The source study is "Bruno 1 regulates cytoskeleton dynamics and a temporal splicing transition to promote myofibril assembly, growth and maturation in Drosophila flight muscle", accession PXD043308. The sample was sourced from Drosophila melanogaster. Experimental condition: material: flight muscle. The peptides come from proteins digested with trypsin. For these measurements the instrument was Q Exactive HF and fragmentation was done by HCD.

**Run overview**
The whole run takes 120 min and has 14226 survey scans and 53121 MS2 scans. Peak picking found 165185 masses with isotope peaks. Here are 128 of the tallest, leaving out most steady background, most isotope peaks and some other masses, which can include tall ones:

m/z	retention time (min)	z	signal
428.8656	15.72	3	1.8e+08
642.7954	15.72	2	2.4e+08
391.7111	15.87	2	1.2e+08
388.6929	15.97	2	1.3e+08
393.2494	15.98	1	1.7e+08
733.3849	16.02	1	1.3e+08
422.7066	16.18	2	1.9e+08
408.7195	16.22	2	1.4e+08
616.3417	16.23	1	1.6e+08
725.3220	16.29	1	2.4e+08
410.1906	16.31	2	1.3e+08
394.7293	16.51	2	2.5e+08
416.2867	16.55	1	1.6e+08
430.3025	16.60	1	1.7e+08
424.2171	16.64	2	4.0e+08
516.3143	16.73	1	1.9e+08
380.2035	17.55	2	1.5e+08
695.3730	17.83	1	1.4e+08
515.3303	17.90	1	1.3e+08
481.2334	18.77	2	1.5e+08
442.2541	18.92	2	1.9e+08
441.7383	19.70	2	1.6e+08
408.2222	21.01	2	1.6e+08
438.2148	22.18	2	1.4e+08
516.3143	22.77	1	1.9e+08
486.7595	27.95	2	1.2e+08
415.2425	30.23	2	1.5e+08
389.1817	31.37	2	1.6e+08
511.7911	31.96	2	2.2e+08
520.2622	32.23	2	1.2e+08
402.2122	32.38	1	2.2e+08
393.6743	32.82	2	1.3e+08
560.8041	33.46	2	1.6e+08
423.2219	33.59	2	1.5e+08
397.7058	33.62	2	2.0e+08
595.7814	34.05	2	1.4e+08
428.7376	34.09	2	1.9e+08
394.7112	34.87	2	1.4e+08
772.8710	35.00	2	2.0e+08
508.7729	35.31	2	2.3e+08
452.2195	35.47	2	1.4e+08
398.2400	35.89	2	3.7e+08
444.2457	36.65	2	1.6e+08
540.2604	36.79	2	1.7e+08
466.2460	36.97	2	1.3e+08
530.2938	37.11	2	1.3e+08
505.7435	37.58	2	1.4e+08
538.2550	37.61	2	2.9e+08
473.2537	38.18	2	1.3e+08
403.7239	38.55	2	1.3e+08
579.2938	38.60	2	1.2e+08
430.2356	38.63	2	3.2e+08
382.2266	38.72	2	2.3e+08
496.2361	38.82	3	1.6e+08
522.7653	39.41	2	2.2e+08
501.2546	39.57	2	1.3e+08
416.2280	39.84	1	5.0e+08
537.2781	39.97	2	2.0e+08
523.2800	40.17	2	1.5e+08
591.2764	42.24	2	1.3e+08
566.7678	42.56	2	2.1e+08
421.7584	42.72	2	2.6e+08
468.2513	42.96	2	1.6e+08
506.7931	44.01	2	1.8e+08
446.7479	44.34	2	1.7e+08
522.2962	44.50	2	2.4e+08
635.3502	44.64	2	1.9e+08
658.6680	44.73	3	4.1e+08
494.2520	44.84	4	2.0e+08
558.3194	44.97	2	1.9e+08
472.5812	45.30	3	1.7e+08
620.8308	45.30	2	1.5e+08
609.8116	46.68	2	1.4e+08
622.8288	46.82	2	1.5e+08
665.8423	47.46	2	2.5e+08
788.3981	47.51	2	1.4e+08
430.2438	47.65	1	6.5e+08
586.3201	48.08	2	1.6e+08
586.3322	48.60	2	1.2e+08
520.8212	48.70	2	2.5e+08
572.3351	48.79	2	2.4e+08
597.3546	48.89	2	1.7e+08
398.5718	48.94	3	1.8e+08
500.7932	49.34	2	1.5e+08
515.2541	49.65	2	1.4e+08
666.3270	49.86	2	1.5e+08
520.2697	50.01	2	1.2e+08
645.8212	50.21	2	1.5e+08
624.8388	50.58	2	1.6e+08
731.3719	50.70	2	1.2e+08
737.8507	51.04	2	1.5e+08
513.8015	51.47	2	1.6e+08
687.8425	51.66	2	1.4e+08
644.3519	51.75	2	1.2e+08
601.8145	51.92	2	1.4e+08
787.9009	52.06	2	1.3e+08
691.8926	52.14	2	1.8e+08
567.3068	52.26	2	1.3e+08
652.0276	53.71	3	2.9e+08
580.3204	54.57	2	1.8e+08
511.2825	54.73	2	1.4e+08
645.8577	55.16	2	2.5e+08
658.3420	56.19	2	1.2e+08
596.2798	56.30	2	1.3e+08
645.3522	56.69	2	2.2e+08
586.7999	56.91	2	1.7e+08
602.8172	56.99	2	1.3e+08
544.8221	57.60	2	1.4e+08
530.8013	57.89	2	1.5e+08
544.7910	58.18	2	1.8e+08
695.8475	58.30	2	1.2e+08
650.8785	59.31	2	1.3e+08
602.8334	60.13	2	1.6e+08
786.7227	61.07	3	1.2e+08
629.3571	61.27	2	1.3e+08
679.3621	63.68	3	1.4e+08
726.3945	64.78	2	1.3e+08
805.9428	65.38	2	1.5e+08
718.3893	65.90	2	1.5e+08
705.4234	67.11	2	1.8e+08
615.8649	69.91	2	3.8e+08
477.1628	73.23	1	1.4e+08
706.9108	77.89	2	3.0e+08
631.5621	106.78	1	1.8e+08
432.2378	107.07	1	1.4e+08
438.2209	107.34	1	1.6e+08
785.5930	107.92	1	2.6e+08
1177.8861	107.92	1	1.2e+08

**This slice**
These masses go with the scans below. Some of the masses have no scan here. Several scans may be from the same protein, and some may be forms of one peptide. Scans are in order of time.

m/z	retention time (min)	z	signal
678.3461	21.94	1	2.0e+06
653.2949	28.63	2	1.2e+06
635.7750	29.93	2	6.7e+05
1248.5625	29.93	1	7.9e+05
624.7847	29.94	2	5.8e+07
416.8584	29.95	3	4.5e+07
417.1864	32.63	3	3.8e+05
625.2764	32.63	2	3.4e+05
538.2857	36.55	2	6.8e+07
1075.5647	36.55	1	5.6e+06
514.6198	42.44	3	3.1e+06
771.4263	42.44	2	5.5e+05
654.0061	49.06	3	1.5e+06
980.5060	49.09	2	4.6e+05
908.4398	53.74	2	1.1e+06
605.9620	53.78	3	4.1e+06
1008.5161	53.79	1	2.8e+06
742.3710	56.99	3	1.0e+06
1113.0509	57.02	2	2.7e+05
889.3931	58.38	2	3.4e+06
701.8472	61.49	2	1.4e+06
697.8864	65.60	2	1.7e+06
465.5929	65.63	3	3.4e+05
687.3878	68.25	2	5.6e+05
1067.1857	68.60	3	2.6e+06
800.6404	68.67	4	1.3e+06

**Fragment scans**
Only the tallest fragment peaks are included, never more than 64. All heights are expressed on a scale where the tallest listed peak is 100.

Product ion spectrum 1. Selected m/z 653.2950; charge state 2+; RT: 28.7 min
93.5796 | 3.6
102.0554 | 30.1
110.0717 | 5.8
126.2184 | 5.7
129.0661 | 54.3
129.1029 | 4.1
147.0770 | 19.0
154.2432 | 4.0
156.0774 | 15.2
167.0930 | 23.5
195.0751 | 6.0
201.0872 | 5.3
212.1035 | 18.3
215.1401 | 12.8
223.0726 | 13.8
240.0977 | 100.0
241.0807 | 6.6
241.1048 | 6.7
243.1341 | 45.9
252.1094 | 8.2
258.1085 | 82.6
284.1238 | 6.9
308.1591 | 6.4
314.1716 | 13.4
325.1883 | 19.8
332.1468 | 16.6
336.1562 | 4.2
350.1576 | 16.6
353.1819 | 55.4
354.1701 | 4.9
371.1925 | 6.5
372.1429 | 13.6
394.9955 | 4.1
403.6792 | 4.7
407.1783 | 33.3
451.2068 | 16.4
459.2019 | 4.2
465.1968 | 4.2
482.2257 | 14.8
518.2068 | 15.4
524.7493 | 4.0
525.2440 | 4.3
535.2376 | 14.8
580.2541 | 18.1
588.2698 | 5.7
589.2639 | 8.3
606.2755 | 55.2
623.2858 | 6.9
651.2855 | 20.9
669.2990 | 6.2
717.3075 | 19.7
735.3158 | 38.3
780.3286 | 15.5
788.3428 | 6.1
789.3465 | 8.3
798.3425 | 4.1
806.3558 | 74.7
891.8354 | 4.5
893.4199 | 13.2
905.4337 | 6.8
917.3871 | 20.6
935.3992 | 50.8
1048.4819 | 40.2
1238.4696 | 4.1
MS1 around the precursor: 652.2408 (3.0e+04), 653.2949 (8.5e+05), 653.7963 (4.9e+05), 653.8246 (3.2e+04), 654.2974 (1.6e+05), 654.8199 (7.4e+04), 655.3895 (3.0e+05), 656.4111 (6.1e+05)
Candidate sequences:
1) EQLEAEAQGH[Carbamidomethyl]H	0.75
Fragment assignments:
m/z 102.0554: a1
m/z 110.0717: imm H
m/z 156.0774: y1
m/z 201.0872: internal EA
m/z 215.1401: internal LE-CO
m/z 240.0977: b2-H2O
m/z 241.0807: b2-NH3
m/z 243.1341: internal LE
m/z 252.1094: internal GH[Carbamidomethyl]
m/z 258.1085: b2
m/z 314.1716: internal LEA
m/z 332.1468: y2-H2O
m/z 350.1576: y2
m/z 353.1819: b3-H2O
m/z 354.1701: b3-NH3
m/z 371.1925: b3
m/z 403.6792: y7 2+
m/z 407.1783: y3
m/z 451.2068: internal AQGH[Carbamidomethyl]
m/z 459.2019: y8-H2O 2+
m/z 482.2257: b4-H2O
m/z 518.2068: y4-NH3
m/z 524.7493: y9 2+
m/z 535.2376: y4
m/z 606.2755: y5
m/z 717.3075: y6-H2O
m/z 735.3158: y6
m/z 788.3428: y7-H2O
m/z 806.3558: y7
m/z 917.3871: y8-H2O
m/z 935.3992: y8
m/z 1048.4819: y9

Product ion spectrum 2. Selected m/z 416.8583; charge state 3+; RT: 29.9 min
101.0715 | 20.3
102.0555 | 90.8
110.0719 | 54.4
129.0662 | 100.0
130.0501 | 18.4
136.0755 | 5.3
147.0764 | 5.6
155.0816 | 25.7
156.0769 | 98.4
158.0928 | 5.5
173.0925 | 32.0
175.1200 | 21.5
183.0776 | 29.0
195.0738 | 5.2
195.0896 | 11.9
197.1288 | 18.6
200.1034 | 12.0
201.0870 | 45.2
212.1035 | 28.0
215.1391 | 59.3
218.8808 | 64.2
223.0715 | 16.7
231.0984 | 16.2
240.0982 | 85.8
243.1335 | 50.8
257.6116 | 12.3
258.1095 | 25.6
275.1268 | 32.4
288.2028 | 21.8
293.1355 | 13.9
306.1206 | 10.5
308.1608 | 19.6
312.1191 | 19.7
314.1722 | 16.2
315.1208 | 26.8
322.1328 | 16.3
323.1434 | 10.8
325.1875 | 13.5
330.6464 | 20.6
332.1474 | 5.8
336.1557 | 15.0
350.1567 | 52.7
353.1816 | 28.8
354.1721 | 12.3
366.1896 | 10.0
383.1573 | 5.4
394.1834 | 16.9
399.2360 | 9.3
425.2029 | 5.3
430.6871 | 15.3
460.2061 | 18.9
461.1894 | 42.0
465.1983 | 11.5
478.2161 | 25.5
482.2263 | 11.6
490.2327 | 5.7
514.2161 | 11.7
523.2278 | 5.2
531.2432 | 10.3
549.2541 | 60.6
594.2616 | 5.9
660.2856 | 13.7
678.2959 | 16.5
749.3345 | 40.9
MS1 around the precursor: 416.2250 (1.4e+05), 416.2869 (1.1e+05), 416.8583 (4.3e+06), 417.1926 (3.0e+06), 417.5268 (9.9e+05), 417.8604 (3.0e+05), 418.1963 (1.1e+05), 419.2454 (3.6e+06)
Candidate sequences:
1) EQLEAEAQGHH	0.99
Fragment assignments:
m/z 101.0715: imm Q
m/z 102.0555: a1
m/z 110.0719: imm H
m/z 156.0769: y1
m/z 173.0925: internal EA-CO
m/z 183.0776: internal EA-H2O
m/z 195.0896: internal GH
m/z 200.1034: internal AQ
m/z 201.0870: internal EA
m/z 215.1391: internal LE-CO
m/z 231.0984: y4-NH3 2+
m/z 240.0982: b2-H2O
m/z 243.1335: internal LE
m/z 258.1095: b2
m/z 275.1268: y5 2+
m/z 293.1355: y2
m/z 314.1722: internal LEA
m/z 330.6464: y6-H2O 2+
m/z 332.1474: y3-H2O
m/z 350.1567: y3
m/z 353.1816: b3-H2O
m/z 394.1834: internal AQGH
m/z 430.6871: y8-H2O 2+
m/z 460.2061: y4-H2O
m/z 461.1894: y4-NH3
m/z 478.2161: y4
m/z 482.2263: b4-H2O
m/z 549.2541: y5
m/z 660.2856: y6-H2O
m/z 678.2959: y6
m/z 749.3345: y7

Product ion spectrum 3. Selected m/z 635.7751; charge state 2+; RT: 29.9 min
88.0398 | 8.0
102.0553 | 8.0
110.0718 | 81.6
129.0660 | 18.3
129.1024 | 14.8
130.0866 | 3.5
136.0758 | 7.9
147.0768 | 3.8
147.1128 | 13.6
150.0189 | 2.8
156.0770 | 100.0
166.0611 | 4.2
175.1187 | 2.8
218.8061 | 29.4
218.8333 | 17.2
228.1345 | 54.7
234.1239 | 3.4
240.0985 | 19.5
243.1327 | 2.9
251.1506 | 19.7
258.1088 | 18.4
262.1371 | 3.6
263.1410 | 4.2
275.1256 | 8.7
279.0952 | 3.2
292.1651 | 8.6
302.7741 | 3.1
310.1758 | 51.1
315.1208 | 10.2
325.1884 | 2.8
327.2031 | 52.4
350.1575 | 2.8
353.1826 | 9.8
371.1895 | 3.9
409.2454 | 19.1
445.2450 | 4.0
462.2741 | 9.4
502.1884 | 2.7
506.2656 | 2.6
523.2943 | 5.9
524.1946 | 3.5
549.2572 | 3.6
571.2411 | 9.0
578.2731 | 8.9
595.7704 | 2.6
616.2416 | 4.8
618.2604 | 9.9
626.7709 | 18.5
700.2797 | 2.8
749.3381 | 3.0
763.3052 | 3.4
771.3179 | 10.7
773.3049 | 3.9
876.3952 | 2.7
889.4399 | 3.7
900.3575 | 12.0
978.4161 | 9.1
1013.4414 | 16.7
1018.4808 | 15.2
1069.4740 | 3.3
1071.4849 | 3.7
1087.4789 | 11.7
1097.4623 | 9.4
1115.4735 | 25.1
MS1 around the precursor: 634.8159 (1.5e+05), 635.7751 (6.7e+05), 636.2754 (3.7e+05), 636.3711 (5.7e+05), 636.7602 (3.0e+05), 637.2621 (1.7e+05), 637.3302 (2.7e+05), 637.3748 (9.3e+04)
Against scan 2, this peptide measures about 21.98 Da heavier. The peaks in common include scan 2's b2, y1, y3 and y5. Shifted by that mass: that scan's y6 to 700.2797, y7 to 771.3179.
Candidate sequences:
1) EQLEAEAQGHH + a sodium ion in place of a proton (+21.982 Da) (site open)	0.90
Fragment assignments:
m/z 102.0553: a1
m/z 110.0718: imm H
m/z 156.0770: y1
m/z 240.0985: b2-H2O
m/z 243.1327: internal LE
m/z 258.1088: b2
m/z 275.1256: y2-H2O
m/z 350.1575: y3
m/z 353.1826: b3-H2O
m/z 371.1895: b3
m/z 549.2572: y5
m/z 626.7709: precursor-H2O 2+
m/z 700.2797: y6
m/z 771.3179: y7
m/z 900.3575: y8
m/z 978.4161: b9
m/z 1013.4414: y9
m/z 1087.4789: a10
m/z 1097.4623: b10-H2O
m/z 1115.4735: b10

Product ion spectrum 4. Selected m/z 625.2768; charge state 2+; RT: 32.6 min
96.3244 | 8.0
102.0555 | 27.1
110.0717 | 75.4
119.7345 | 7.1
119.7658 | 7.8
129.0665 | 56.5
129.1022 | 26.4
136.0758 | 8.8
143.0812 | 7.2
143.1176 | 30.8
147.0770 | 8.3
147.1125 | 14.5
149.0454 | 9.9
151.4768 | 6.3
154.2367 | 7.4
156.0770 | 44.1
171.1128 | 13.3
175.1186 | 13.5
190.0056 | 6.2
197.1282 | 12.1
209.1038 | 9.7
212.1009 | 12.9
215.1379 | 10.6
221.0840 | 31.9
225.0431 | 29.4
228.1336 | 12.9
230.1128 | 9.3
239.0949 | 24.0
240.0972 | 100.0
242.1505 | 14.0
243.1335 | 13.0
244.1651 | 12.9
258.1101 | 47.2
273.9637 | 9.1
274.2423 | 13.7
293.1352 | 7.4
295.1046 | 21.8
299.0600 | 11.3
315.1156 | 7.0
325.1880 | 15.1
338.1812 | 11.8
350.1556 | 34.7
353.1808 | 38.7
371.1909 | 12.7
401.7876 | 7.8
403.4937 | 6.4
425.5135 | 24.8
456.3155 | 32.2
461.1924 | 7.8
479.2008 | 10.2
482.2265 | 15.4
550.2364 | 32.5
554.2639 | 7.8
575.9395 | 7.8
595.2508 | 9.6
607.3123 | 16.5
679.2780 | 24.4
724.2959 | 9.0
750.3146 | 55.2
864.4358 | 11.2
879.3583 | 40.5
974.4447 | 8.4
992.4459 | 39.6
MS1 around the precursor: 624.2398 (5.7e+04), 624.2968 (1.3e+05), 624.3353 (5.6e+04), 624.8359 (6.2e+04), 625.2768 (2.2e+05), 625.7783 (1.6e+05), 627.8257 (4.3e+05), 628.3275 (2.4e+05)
Relative to scan 2, the neutral mass is about 0.99 Da heavier. Recurring here: that scan's b2, y1, y2 and y3. Shifted by that mass: scan 2's y4 to 479.2008, y5 to 550.2364, y6 to 679.2780, y7 to 750.3146.
Candidate sequences:
1) EQLEAEAQ[Deamidated]GHH	0.90
Fragment assignments:
m/z 102.0555: a1
m/z 110.0717: imm H
m/z 156.0770: y1
m/z 215.1379: internal LE-CO
m/z 230.1128: a2
m/z 240.0972: b2-H2O
m/z 242.1505: internal QL
m/z 243.1335: internal LE
m/z 258.1101: b2
m/z 293.1352: y2
m/z 350.1556: y3
m/z 353.1808: b3-H2O
m/z 371.1909: b3
m/z 461.1924: y4-H2O
m/z 479.2008: y4
m/z 482.2265: b4-H2O
m/z 550.2364: y5
m/z 679.2780: y6
m/z 750.3146: y7
m/z 879.3583: y8
m/z 974.4447: y9-H2O
m/z 992.4459: y9

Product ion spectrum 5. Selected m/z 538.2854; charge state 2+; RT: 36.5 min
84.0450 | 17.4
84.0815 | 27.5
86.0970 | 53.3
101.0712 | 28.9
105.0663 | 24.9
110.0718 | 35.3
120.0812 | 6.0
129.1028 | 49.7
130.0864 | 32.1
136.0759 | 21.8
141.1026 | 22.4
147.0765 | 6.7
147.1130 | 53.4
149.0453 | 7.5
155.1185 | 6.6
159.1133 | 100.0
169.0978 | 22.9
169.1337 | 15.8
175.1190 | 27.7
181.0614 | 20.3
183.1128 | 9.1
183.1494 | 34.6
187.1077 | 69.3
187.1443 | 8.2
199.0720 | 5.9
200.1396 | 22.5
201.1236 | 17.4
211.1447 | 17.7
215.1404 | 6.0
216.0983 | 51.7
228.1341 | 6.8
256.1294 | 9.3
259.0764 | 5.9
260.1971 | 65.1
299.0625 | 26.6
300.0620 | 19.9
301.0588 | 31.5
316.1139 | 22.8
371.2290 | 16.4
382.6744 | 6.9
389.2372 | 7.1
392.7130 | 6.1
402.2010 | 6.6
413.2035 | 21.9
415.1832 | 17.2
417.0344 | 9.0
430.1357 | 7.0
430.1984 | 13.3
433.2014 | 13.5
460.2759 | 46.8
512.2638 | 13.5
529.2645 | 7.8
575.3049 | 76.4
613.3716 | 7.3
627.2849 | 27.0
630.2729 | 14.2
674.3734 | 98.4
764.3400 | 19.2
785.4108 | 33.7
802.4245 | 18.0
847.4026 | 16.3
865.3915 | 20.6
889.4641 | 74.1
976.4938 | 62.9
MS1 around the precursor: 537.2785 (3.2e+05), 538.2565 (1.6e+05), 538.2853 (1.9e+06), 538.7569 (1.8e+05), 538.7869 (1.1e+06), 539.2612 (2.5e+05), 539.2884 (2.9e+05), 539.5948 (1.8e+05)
Candidate sequences:
1) VSSQVDAEIK	0.99
Fragment assignments:
m/z 84.0450: imm E-H2O
m/z 84.0815: imm K-NH3
m/z 86.0970: imm L/I
m/z 101.0712: imm Q
m/z 129.1028: y1-H2O
m/z 130.0864: y1-NH3
m/z 147.1130: y1
m/z 159.1133: a2
m/z 169.0978: b2-H2O
m/z 187.1077: b2
m/z 200.1396: internal QV-CO
m/z 216.0983: internal SQ
m/z 228.1341: internal QV
m/z 256.1294: b3-H2O
m/z 260.1971: y2
m/z 316.1139: internal DAE
m/z 371.2290: y3-H2O
m/z 389.2372: y3
m/z 392.7130: y7-H2O 2+
m/z 402.2010: b4
m/z 415.1832: internal VDAE
m/z 460.2759: y4
m/z 575.3049: y5
m/z 674.3734: y6
m/z 785.4108: y7-NH3
m/z 802.4245: y7
m/z 889.4641: y8
m/z 976.4938: y9

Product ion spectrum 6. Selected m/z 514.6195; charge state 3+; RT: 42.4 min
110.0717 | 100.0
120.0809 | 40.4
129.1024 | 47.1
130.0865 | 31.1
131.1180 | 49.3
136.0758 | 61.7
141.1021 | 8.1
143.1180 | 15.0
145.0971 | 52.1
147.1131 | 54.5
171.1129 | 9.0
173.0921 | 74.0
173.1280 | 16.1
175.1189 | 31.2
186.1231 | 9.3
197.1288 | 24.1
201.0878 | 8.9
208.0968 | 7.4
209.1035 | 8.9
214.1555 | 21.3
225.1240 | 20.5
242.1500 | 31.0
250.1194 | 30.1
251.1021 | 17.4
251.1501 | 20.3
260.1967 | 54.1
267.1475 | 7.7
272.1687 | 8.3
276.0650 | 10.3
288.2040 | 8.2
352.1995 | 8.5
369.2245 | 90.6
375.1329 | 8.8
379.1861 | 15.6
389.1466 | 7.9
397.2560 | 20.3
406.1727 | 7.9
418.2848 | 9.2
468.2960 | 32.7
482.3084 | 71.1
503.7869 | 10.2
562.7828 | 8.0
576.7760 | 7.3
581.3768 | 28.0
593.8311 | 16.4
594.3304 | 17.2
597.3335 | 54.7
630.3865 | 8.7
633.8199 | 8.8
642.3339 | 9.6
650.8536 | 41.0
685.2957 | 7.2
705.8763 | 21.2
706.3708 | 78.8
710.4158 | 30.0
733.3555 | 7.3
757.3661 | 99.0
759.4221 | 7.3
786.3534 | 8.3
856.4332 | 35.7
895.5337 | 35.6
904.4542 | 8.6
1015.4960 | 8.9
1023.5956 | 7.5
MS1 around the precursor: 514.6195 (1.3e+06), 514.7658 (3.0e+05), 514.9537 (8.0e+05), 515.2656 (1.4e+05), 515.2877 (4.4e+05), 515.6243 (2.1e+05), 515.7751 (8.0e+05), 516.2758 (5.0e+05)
Candidate sequences:
1) IQNYQK[Carbamidomethyl]EIAHLK	0.75
Fragment assignments:
m/z 110.0717: imm H
m/z 129.1024: y1-H2O
m/z 130.0865: y1-NH3
m/z 136.0758: imm Y
m/z 147.1131: y1
m/z 209.1035: internal AH
m/z 214.1555: a2
m/z 225.1240: b2-NH3
m/z 242.1500: b2
m/z 251.1501: internal HL
m/z 260.1967: y2
m/z 397.2560: y3
m/z 406.1727: internal QNY
m/z 468.2960: y4
m/z 503.7869: y8-NH3 2+
m/z 581.3768: y5
m/z 593.8311: y9 2+
m/z 594.3304: y9 2+ M+1
m/z 642.3339: y10-NH3 2+
m/z 650.8536: y10 2+
m/z 705.8763: y11-H2O 2+
m/z 706.3708: y11-NH3 2+
m/z 710.4158: y6
m/z 895.5337: y7
m/z 1023.5956: y8

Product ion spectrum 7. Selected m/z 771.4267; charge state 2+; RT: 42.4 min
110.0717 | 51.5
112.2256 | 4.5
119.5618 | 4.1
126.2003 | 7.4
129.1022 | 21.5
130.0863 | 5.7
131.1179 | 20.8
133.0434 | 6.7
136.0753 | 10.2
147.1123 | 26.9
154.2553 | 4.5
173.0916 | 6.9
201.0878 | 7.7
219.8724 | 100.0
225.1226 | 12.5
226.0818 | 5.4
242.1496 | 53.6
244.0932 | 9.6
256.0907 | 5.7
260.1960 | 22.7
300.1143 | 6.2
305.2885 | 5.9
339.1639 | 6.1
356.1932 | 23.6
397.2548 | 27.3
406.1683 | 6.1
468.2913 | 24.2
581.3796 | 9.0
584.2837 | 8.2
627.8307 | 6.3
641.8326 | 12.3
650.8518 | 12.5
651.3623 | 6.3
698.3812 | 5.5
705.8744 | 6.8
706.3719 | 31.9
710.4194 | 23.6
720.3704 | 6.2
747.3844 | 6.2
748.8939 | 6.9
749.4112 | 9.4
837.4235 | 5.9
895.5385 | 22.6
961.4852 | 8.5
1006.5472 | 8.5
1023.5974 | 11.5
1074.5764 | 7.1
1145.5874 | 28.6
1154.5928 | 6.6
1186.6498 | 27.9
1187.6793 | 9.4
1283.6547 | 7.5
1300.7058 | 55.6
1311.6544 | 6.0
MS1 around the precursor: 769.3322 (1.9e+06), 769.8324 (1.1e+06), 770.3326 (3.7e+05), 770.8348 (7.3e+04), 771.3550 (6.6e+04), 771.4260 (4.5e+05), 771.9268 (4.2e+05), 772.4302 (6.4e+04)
Candidate sequences:
1) IQNYQK[Carbamidomethyl]EIAHLK	0.75
Fragment assignments:
m/z 110.0717: imm H
m/z 129.1022: y1-H2O
m/z 130.0863: y1-NH3
m/z 136.0753: imm Y
m/z 147.1123: y1
m/z 225.1226: b2-NH3
m/z 242.1496: b2
m/z 260.1960: y2
m/z 339.1639: b3-NH3
m/z 356.1932: b3
m/z 397.2548: y3
m/z 468.2913: y4
m/z 581.3796: y5
m/z 641.8326: b10 2+
m/z 650.8518: y10 2+
m/z 698.3812: b11 2+
m/z 705.8744: y11-H2O 2+
m/z 706.3719: y11-NH3 2+
m/z 710.4194: y6
m/z 895.5385: y7
m/z 961.4852: b7
m/z 1023.5974: y8
m/z 1074.5764: b8
m/z 1145.5874: b9
m/z 1186.6498: y9
m/z 1283.6547: y10-NH3
m/z 1300.7058: y10

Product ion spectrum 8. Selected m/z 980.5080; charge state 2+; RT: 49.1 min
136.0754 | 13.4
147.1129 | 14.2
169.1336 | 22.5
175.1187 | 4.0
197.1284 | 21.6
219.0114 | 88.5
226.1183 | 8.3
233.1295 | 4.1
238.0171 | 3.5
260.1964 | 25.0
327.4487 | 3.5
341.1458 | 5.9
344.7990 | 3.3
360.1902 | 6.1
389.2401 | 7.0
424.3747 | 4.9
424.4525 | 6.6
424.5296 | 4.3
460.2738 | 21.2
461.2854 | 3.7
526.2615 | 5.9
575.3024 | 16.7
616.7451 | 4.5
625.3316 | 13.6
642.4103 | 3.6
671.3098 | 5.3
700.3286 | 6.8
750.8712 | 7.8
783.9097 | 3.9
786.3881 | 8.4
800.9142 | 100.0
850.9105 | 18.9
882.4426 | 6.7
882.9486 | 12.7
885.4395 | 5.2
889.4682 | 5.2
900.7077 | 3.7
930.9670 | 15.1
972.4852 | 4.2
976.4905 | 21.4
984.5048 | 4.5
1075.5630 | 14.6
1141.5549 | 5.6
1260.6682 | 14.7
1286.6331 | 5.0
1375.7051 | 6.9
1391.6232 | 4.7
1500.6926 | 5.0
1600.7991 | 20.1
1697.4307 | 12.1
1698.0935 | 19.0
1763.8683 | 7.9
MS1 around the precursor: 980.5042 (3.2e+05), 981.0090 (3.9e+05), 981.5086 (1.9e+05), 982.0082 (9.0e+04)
Against scan 5, the neutral mass is about 884.45 Da heavier. Shared peaks include scan 5's y1, y2, y3, y4, y5, y8 and y9. Moved by the same mass: scan 5's b4 to 1286.6331 (b11 here).
Candidate sequences:
1) VPYPQDK[Carbamidomethyl]VSSQVDAEIK	0.90
Fragment assignments:
m/z 136.0754: imm Y
m/z 147.1129: y1
m/z 169.1336: a2
m/z 197.1284: b2
m/z 226.1183: internal PQ
m/z 260.1964: y2
m/z 341.1458: internal PQD
m/z 360.1902: b3
m/z 389.2401: y3
m/z 460.2738: y4
m/z 526.2615: internal PQDK[Carbamidomethyl]
m/z 575.3024: y5
m/z 625.3316: internal PQDK[Carbamidomethyl]V
m/z 700.3286: b6
m/z 750.8712: b13 2+
m/z 786.3881: b14 2+
m/z 800.9142: y14 2+
m/z 850.9105: b15 2+
m/z 882.4426: y15 2+
m/z 882.9486: y15 2+ M+1
m/z 885.4395: b7
m/z 889.4682: y8
m/z 930.9670: y16 2+
m/z 976.4905: y9
m/z 984.5048: b8
m/z 1075.5630: y10
m/z 1141.5549: b10-NH3
m/z 1260.6682: y11
m/z 1286.6331: b11
m/z 1375.7051: y12
m/z 1600.7991: y14
m/z 1763.8683: y15

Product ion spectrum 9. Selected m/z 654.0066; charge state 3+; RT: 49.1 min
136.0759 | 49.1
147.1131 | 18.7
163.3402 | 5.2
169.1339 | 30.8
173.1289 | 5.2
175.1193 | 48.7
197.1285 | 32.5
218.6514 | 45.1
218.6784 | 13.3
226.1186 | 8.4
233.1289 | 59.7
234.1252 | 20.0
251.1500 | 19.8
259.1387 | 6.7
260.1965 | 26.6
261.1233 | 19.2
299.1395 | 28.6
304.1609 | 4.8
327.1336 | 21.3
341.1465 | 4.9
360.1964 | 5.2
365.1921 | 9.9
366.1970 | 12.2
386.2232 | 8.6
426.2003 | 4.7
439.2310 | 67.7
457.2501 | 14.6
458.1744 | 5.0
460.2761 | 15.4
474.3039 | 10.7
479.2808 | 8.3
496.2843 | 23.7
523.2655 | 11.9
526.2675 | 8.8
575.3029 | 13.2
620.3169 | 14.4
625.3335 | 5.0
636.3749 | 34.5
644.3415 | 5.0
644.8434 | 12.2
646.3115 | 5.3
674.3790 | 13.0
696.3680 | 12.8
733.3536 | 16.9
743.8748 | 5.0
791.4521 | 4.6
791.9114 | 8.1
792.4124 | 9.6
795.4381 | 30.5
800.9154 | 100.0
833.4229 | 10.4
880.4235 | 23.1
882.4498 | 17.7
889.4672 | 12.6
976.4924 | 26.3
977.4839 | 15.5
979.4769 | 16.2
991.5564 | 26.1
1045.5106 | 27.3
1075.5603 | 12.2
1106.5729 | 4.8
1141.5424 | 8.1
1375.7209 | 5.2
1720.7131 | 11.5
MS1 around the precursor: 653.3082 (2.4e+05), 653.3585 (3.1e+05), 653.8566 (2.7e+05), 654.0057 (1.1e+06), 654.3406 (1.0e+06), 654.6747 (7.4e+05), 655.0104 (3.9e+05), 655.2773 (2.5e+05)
Same neutral mass as scan 8, at another charge and at about the same time. The peaks in common include that scan's y4, y5, y8, y9, y10, y12, y14 2+ and y15 2+.
Candidate sequences:
1) VPYPQDK[Carbamidomethyl]VSSQVDAEIK	0.70
Fragment assignments:
m/z 136.0759: imm Y
m/z 147.1131: y1
m/z 169.1339: a2
m/z 197.1285: b2
m/z 226.1186: internal PQ
m/z 233.1289: internal PY-CO
m/z 260.1965: y2
m/z 261.1233: internal PY
m/z 341.1465: internal PQD
m/z 360.1964: b3
m/z 439.2310: b4-H2O
m/z 457.2501: b4
m/z 460.2761: y4
m/z 526.2675: internal PQDK[Carbamidomethyl]
m/z 575.3029: y5
m/z 625.3335: internal PQDK[Carbamidomethyl]V
m/z 674.3790: y6
m/z 743.8748: y13-NH3 2+
m/z 791.9114: y14-H2O 2+
m/z 792.4124: y14-NH3 2+
m/z 800.9154: y14 2+
m/z 882.4498: y15 2+
m/z 889.4672: y8
m/z 976.4924: y9
m/z 1075.5603: y10
m/z 1141.5424: b10-NH3
m/z 1375.7209: y12

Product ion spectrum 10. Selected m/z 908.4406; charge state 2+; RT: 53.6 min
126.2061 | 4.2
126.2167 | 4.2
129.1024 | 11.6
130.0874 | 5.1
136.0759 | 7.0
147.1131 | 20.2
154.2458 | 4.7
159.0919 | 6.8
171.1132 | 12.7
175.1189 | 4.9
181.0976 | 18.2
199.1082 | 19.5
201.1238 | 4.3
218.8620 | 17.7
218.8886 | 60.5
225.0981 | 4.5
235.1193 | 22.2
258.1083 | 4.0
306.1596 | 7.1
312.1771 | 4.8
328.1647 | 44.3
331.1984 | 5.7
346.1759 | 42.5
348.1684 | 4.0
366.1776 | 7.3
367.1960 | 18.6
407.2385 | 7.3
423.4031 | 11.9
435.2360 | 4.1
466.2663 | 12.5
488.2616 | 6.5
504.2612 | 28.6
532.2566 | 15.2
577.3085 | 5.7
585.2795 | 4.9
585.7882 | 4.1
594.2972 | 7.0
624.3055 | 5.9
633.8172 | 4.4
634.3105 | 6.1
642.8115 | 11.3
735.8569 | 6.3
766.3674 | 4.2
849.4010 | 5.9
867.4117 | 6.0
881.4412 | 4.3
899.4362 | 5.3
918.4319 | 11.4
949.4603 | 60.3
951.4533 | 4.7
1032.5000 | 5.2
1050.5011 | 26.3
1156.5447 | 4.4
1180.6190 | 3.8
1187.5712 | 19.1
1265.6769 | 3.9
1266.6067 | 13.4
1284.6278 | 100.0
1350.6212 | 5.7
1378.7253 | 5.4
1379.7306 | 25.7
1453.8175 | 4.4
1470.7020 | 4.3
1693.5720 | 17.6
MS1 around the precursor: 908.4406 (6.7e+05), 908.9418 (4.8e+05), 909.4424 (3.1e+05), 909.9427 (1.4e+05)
Candidate sequences:
1) PTFWPHTPEEQVGYK	0.99
Fragment assignments:
m/z 129.1024: y1-H2O
m/z 130.0874: y1-NH3
m/z 136.0759: imm Y
m/z 147.1131: y1
m/z 159.0919: imm W
m/z 171.1132: a2
m/z 181.0976: b2-H2O
m/z 199.1082: b2
m/z 235.1193: internal PH
m/z 258.1083: internal EQ
m/z 328.1647: b3-H2O
m/z 346.1759: b3
m/z 367.1960: y3
m/z 466.2663: y4
m/z 504.2612: a4
m/z 532.2566: b4
m/z 577.3085: y5-NH3
m/z 585.2795: y10-H2O 2+
m/z 594.2972: y10 2+
m/z 633.8172: y11-H2O 2+
m/z 634.3105: y11-NH3 2+
m/z 642.8115: y11 2+
m/z 735.8569: y12 2+
m/z 766.3674: b6
m/z 849.4010: b7-H2O
m/z 867.4117: b7
m/z 899.4362: precursor-H2O 2+
m/z 949.4603: y8
m/z 1032.5000: y9-H2O
m/z 1050.5011: y9
m/z 1187.5712: y10
m/z 1266.6067: y11-H2O
m/z 1284.6278: y11
m/z 1350.6212: b11
m/z 1470.7020: y12

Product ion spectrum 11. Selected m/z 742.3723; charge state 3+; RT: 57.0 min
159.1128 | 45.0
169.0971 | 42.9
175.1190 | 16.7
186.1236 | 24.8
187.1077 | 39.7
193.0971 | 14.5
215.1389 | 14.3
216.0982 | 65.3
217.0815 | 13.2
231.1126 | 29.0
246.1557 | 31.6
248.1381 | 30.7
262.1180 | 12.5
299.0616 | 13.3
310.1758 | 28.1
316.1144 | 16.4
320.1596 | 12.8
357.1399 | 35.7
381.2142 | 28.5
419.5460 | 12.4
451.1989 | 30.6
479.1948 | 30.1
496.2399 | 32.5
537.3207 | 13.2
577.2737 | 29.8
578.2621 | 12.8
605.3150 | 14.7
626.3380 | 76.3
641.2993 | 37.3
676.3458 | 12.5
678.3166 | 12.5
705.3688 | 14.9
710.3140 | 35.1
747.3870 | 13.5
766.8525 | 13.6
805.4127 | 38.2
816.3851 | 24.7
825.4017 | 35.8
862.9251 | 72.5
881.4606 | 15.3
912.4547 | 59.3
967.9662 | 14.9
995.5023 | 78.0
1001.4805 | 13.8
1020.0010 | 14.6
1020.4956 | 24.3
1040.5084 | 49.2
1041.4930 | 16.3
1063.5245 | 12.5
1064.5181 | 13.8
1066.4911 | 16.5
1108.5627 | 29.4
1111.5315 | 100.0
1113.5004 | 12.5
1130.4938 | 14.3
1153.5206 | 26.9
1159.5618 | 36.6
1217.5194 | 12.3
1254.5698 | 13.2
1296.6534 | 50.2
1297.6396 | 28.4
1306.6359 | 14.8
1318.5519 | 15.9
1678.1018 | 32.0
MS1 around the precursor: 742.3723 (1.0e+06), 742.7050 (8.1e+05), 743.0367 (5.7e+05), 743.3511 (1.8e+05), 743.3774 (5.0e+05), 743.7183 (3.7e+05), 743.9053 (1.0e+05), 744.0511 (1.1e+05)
Candidate sequences:
1) VSSQVDAEIK[Carbamidomethyl]ASQSEIDAYK	0.90
Fragment assignments:
m/z 159.1128: a2
m/z 169.0971: b2-H2O
m/z 187.1077: b2
m/z 310.1758: y2
m/z 316.1144: internal DAE
m/z 381.2142: y3
m/z 496.2399: y4
m/z 705.3688: y12 2+
m/z 805.4127: y14 2+
m/z 816.3851: b8
m/z 825.4017: y7
m/z 862.9251: y15 2+
m/z 912.4547: y16 2+
m/z 967.9662: y17-NH3 2+
m/z 1020.0010: y18 2+
m/z 1020.4956: y18 2+ M+1
m/z 1040.5084: y9
m/z 1063.5245: y19 2+
m/z 1111.5315: y10
m/z 1296.6534: y11

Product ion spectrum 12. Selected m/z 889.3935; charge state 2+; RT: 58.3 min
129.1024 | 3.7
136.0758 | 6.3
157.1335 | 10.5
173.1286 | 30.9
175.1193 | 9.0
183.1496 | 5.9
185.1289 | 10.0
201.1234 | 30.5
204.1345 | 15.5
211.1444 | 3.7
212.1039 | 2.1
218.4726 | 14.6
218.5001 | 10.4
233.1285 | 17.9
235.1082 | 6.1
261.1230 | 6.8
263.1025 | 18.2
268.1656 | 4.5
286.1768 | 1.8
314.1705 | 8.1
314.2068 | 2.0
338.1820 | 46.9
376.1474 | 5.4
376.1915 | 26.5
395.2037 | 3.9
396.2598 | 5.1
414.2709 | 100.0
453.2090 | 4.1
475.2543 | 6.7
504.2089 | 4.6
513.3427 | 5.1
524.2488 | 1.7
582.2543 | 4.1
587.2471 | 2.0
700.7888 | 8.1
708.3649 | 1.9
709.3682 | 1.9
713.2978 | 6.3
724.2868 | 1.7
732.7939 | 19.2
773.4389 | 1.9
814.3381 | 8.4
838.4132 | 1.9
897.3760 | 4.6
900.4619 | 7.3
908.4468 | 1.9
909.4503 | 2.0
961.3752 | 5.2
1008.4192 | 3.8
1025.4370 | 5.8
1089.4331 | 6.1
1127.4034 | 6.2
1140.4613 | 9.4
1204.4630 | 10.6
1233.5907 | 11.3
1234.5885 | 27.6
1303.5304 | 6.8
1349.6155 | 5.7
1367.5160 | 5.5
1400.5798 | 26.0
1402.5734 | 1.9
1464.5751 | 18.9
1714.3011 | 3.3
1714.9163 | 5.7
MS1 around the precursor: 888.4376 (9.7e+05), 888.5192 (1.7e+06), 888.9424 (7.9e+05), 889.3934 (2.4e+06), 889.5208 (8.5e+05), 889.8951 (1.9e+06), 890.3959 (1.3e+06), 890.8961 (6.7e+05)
Candidate sequences:
1) SLLPYDQM[Oxidation]TMEDYR	0.99
Fragment assignments:
m/z 136.0758: imm Y
m/z 173.1286: a2
m/z 175.1193: y1
m/z 201.1234: b2
m/z 314.2068: b3
m/z 338.1820: y2
m/z 376.1474: internal PYD
m/z 453.2090: y3
m/z 504.2089: internal PYDQ
m/z 582.2543: y4
m/z 700.7888: y11-CH4SO 2+
m/z 713.2978: y5
m/z 724.2868: y11-NH3 2+
m/z 732.7939: y11 2+
m/z 814.3381: y6
m/z 897.3760: y7-CH4SO
m/z 961.3752: y7
m/z 1025.4370: y8-CH4SO
m/z 1089.4331: y8
m/z 1140.4613: y9-CH4SO
m/z 1204.4630: y9
m/z 1303.5304: y10-CH4SO
m/z 1367.5160: y10
m/z 1400.5798: y11-CH4SO
m/z 1464.5751: y11

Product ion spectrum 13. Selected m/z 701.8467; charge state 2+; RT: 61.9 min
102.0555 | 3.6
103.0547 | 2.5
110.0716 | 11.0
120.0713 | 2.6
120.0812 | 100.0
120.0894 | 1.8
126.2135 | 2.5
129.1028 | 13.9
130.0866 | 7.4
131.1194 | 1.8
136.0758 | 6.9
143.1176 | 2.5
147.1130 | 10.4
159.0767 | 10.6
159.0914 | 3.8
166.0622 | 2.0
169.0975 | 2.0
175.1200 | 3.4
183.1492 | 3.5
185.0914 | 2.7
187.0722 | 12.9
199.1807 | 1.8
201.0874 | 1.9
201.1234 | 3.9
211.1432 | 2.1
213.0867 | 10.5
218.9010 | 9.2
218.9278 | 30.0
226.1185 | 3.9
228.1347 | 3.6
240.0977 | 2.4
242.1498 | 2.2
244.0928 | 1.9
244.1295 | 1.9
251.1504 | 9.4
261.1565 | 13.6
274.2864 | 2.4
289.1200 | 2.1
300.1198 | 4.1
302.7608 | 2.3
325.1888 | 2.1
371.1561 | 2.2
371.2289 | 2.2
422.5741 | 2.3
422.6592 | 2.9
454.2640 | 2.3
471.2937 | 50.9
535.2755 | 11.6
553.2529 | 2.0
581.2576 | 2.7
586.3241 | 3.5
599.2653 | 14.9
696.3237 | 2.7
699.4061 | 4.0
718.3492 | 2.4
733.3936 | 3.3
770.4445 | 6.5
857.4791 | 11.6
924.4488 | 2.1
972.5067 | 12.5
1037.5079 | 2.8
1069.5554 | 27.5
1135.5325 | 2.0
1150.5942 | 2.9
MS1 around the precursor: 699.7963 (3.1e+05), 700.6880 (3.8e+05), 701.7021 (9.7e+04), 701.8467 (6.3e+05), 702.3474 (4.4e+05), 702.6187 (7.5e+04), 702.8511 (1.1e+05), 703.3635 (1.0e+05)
Candidate sequences:
1) DAFPDSALDPLNK	0.99
Fragment assignments:
m/z 120.0812: imm F
m/z 129.1028: y1-H2O
m/z 130.0866: y1-NH3
m/z 147.1130: y1
m/z 159.0767: a2
m/z 183.1492: internal PL-CO
m/z 185.0914: internal PD-CO
m/z 187.0722: b2
m/z 211.1432: internal PL
m/z 213.0867: internal PD
m/z 228.1347: internal LN
m/z 244.1295: y2-NH3
m/z 261.1565: y2
m/z 300.1198: internal PDS
m/z 325.1888: internal PLN
m/z 371.1561: internal PDSA
m/z 454.2640: y4-NH3
m/z 471.2937: y4
m/z 586.3241: y5
m/z 599.2653: internal PDSALD
m/z 699.4061: y6
m/z 770.4445: y7
m/z 857.4791: y8
m/z 972.5067: y9
m/z 1069.5554: y10

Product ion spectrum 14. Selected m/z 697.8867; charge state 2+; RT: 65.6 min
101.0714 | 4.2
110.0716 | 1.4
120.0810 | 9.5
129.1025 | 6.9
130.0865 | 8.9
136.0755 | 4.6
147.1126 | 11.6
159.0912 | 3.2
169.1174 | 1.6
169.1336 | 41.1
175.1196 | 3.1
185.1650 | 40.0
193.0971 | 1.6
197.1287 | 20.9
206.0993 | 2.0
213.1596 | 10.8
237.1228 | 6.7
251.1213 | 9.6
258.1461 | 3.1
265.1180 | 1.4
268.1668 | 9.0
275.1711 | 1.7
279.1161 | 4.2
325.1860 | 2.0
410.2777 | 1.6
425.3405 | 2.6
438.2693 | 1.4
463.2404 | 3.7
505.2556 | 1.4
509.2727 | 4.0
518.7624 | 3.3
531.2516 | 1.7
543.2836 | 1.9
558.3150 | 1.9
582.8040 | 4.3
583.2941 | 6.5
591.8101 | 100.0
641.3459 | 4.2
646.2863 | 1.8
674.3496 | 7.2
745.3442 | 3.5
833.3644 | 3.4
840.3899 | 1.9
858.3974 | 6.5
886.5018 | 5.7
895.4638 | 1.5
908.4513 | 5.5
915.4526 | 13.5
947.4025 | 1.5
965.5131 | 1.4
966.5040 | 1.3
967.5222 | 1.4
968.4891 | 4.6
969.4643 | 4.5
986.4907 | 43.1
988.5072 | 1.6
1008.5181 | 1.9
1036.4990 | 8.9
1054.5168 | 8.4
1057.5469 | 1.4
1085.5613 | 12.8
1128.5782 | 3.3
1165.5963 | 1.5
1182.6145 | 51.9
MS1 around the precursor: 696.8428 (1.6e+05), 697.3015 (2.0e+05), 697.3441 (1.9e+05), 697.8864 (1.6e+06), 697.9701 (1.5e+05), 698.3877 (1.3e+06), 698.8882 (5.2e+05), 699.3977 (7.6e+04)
Candidate sequences:
1) LVPVAGLVDSFQK with a sodium ion in place of a proton (+21.982 Da); the site is not settled	0.90
Fragment assignments:
m/z 101.0714: imm Q
m/z 120.0810: imm F
m/z 129.1025: y1-H2O
m/z 130.0865: y1-NH3
m/z 147.1126: y1
m/z 169.1336: internal VP-CO
m/z 185.1650: a2
m/z 197.1287: internal VP
m/z 213.1596: b2
m/z 258.1461: y2-NH3
m/z 268.1668: internal PVA
m/z 275.1711: y2
m/z 325.1860: internal PVAG
m/z 438.2693: internal PVAGL
m/z 509.2727: y4
m/z 543.2836: y10 2+
m/z 582.8040: y11-H2O 2+
m/z 583.2941: y11-NH3 2+
m/z 591.8101: y11 2+
m/z 641.3459: y12 2+
m/z 646.2863: y5
m/z 745.3442: y6
m/z 886.5018: b9
m/z 915.4526: y8
m/z 968.4891: y9-H2O
m/z 969.4643: y9-NH3
m/z 986.4907: y9
m/z 1085.5613: y10
m/z 1165.5963: y11-NH3
m/z 1182.6145: y11

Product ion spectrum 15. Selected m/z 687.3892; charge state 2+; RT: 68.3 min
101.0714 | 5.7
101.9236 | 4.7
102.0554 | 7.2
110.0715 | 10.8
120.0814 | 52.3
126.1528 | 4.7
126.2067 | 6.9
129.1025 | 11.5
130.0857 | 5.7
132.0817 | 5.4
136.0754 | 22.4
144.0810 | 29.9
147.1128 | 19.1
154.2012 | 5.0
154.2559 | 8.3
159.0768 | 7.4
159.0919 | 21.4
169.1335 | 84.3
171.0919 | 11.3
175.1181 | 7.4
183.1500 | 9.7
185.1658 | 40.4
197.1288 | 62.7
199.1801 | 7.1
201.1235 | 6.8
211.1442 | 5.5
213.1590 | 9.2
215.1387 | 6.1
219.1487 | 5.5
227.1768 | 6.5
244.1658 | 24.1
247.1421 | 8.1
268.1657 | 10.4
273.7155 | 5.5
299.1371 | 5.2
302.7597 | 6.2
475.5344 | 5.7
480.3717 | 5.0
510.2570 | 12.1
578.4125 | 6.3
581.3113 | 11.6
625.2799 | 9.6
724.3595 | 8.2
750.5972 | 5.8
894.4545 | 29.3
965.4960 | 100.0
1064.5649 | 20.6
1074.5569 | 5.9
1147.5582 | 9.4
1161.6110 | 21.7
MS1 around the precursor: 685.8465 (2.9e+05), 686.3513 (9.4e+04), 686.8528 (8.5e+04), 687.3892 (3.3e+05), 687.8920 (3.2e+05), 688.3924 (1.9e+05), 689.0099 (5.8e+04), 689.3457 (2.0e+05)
Compared with scan 14, the neutral mass is about 21.00 Da lighter. The peaks in common include scan 14's b2 and y1. Moved by the same mass: scan 14's y5 to 625.2799, y6 to 724.3595, y8 to 894.4545, y9 to 965.4960, y10 to 1064.5649.
Candidate sequences:
1) LVPVAGLVDSFQ[Deamidated]K	0.95
Fragment assignments:
m/z 120.0814: imm F
m/z 129.1025: y1-H2O
m/z 130.0857: y1-NH3
m/z 147.1128: y1
m/z 169.1335: internal VP-CO
m/z 185.1658: a2
m/z 197.1288: internal VP
m/z 213.1590: b2
m/z 268.1657: internal PVA
m/z 510.2570: y4
m/z 581.3113: y11 2+
m/z 625.2799: y5
m/z 724.3595: y6
m/z 894.4545: y8
m/z 965.4960: y9
m/z 1064.5649: y10
m/z 1161.6110: y11

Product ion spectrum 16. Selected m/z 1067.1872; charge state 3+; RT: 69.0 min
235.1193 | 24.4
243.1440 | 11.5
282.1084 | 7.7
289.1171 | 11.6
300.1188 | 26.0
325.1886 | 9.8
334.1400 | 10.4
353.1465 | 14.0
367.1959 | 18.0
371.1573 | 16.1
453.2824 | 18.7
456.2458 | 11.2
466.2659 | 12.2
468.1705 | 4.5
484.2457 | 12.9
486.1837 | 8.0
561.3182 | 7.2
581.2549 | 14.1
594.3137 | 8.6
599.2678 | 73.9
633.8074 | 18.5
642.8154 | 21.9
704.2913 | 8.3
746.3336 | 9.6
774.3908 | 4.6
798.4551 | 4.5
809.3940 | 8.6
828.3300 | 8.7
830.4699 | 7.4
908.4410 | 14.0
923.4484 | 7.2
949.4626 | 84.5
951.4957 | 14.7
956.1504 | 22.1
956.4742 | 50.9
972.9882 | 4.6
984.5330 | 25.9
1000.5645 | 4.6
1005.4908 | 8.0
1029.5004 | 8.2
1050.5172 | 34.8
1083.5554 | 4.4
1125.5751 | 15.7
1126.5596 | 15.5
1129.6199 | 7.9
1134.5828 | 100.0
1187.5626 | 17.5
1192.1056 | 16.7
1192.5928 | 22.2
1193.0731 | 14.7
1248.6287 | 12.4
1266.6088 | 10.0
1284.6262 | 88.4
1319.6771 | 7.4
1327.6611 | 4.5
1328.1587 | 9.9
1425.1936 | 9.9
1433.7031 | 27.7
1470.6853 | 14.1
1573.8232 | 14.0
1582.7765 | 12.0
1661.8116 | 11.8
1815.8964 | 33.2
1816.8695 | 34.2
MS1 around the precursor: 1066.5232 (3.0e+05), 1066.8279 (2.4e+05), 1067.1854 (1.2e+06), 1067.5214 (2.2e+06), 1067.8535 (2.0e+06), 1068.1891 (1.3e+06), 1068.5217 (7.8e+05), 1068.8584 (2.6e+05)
Against scan 10, the neutral mass is about 1383.67 Da heavier. Recurring here: that scan's y3, y4, y8, y9, y10, y11, y11 2+ and y12. Shifted by that mass: scan 10's b2 to 1582.7765 (b15 here).
Candidate sequences:
1) DAFPDSALDPLNKPTFWPHTPEEQVGYK	0.99
Fragment assignments:
m/z 235.1193: internal PH
m/z 243.1440: internal NK
m/z 282.1084: internal PDS-H2O
m/z 300.1188: internal PDS
m/z 325.1886: internal PLN
m/z 334.1400: b3
m/z 367.1959: y3
m/z 371.1573: internal PDSA
m/z 453.2824: internal PLNK
m/z 466.2659: y4
m/z 594.3137: y5
m/z 599.2678: internal PDSALD
m/z 633.8074: y11-H2O 2+
m/z 642.8154: y11 2+
m/z 704.2913: b7
m/z 809.3940: y13 2+
m/z 908.4410: y15 2+
m/z 949.4626: y8
m/z 1029.5004: y17 2+
m/z 1050.5172: y9
m/z 1125.5751: y19-H2O 2+
m/z 1134.5828: y19 2+
m/z 1187.5626: y10
m/z 1192.1056: y20 2+
m/z 1248.6287: y21 2+
m/z 1266.6088: y11-H2O
m/z 1284.6262: y11
m/z 1327.6611: y23 2+
m/z 1328.1587: y23 2+ M+1
m/z 1425.1936: y25-NH3 2+
m/z 1433.7031: y25 2+
m/z 1470.6853: y12
m/z 1582.7765: b15
m/z 1815.8964: y15

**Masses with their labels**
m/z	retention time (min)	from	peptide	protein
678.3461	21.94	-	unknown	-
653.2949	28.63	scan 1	EQLEAEAQGH[Carbamidomethyl]H (uncertain)	ATPsynD, if the peptide is right
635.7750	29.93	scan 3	EQLEAEAQGHH, carrying a sodium ion in place of a proton (+21.982 Da) at an undetermined site	ATPsynD
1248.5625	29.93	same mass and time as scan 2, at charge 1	EQLEAEAQGHH	ATPsynD
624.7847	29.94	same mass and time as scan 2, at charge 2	EQLEAEAQGHH	ATPsynD
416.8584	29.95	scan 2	EQLEAEAQGHH	ATPsynD
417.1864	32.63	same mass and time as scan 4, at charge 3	EQLEAEAQ[Deamidated]GHH	ATPsynD
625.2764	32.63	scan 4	EQLEAEAQ[Deamidated]GHH	ATPsynD
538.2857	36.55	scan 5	VSSQVDAEIK	ATPsynD
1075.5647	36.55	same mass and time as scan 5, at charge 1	VSSQVDAEIK	ATPsynD
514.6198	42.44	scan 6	IQNYQK[Carbamidomethyl]EIAHLK (uncertain)	ATPsynD, if the peptide is right
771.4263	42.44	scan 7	IQNYQK[Carbamidomethyl]EIAHLK (uncertain)	ATPsynD, if the peptide is right
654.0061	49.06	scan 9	VPYPQDK[Carbamidomethyl]VSSQVDAEIK (uncertain)	ATPsynD, if the peptide is right
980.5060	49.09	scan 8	VPYPQDK[Carbamidomethyl]VSSQVDAEIK	ATPsynD
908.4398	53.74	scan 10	PTFWPHTPEEQVGYK	ATPsynD
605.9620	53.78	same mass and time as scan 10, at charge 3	PTFWPHTPEEQVGYK	ATPsynD
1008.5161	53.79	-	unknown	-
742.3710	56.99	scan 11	VSSQVDAEIK[Carbamidomethyl]ASQSEIDAYK	ATPsynD
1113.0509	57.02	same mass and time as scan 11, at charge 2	VSSQVDAEIK[Carbamidomethyl]ASQSEIDAYK	ATPsynD
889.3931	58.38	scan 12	SLLPYDQM[Oxidation]TMEDYR	ATPsynD
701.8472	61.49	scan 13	DAFPDSALDPLNK	ATPsynD
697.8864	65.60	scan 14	LVPVAGLVDSFQK with a sodium ion in place of a proton (+21.982 Da); the site is not settled	ATPsynD
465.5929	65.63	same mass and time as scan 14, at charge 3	LVPVAGLVDSFQK, carrying a sodium ion in place of a proton (+21.982 Da) at an undetermined site	ATPsynD
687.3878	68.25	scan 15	LVPVAGLVDSFQ[Deamidated]K	ATPsynD
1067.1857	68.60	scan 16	DAFPDSALDPLNKPTFWPHTPEEQVGYK	ATPsynD
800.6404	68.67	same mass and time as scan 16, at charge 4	DAFPDSALDPLNKPTFWPHTPEEQVGYK	ATPsynD

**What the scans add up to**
- Scans 2, 3, 4, 5, 8, 10, 11, 12, 13, 14, 15 and 16: 9 peptides of ATP synthase subunit d, mitochondrial (ATPsynD, Q24251). These scans cover residues 60-72, 79-105, 124-165 and 168-178 of its 178 residues. Scans 1, 6, 7 and 9 may belong here too.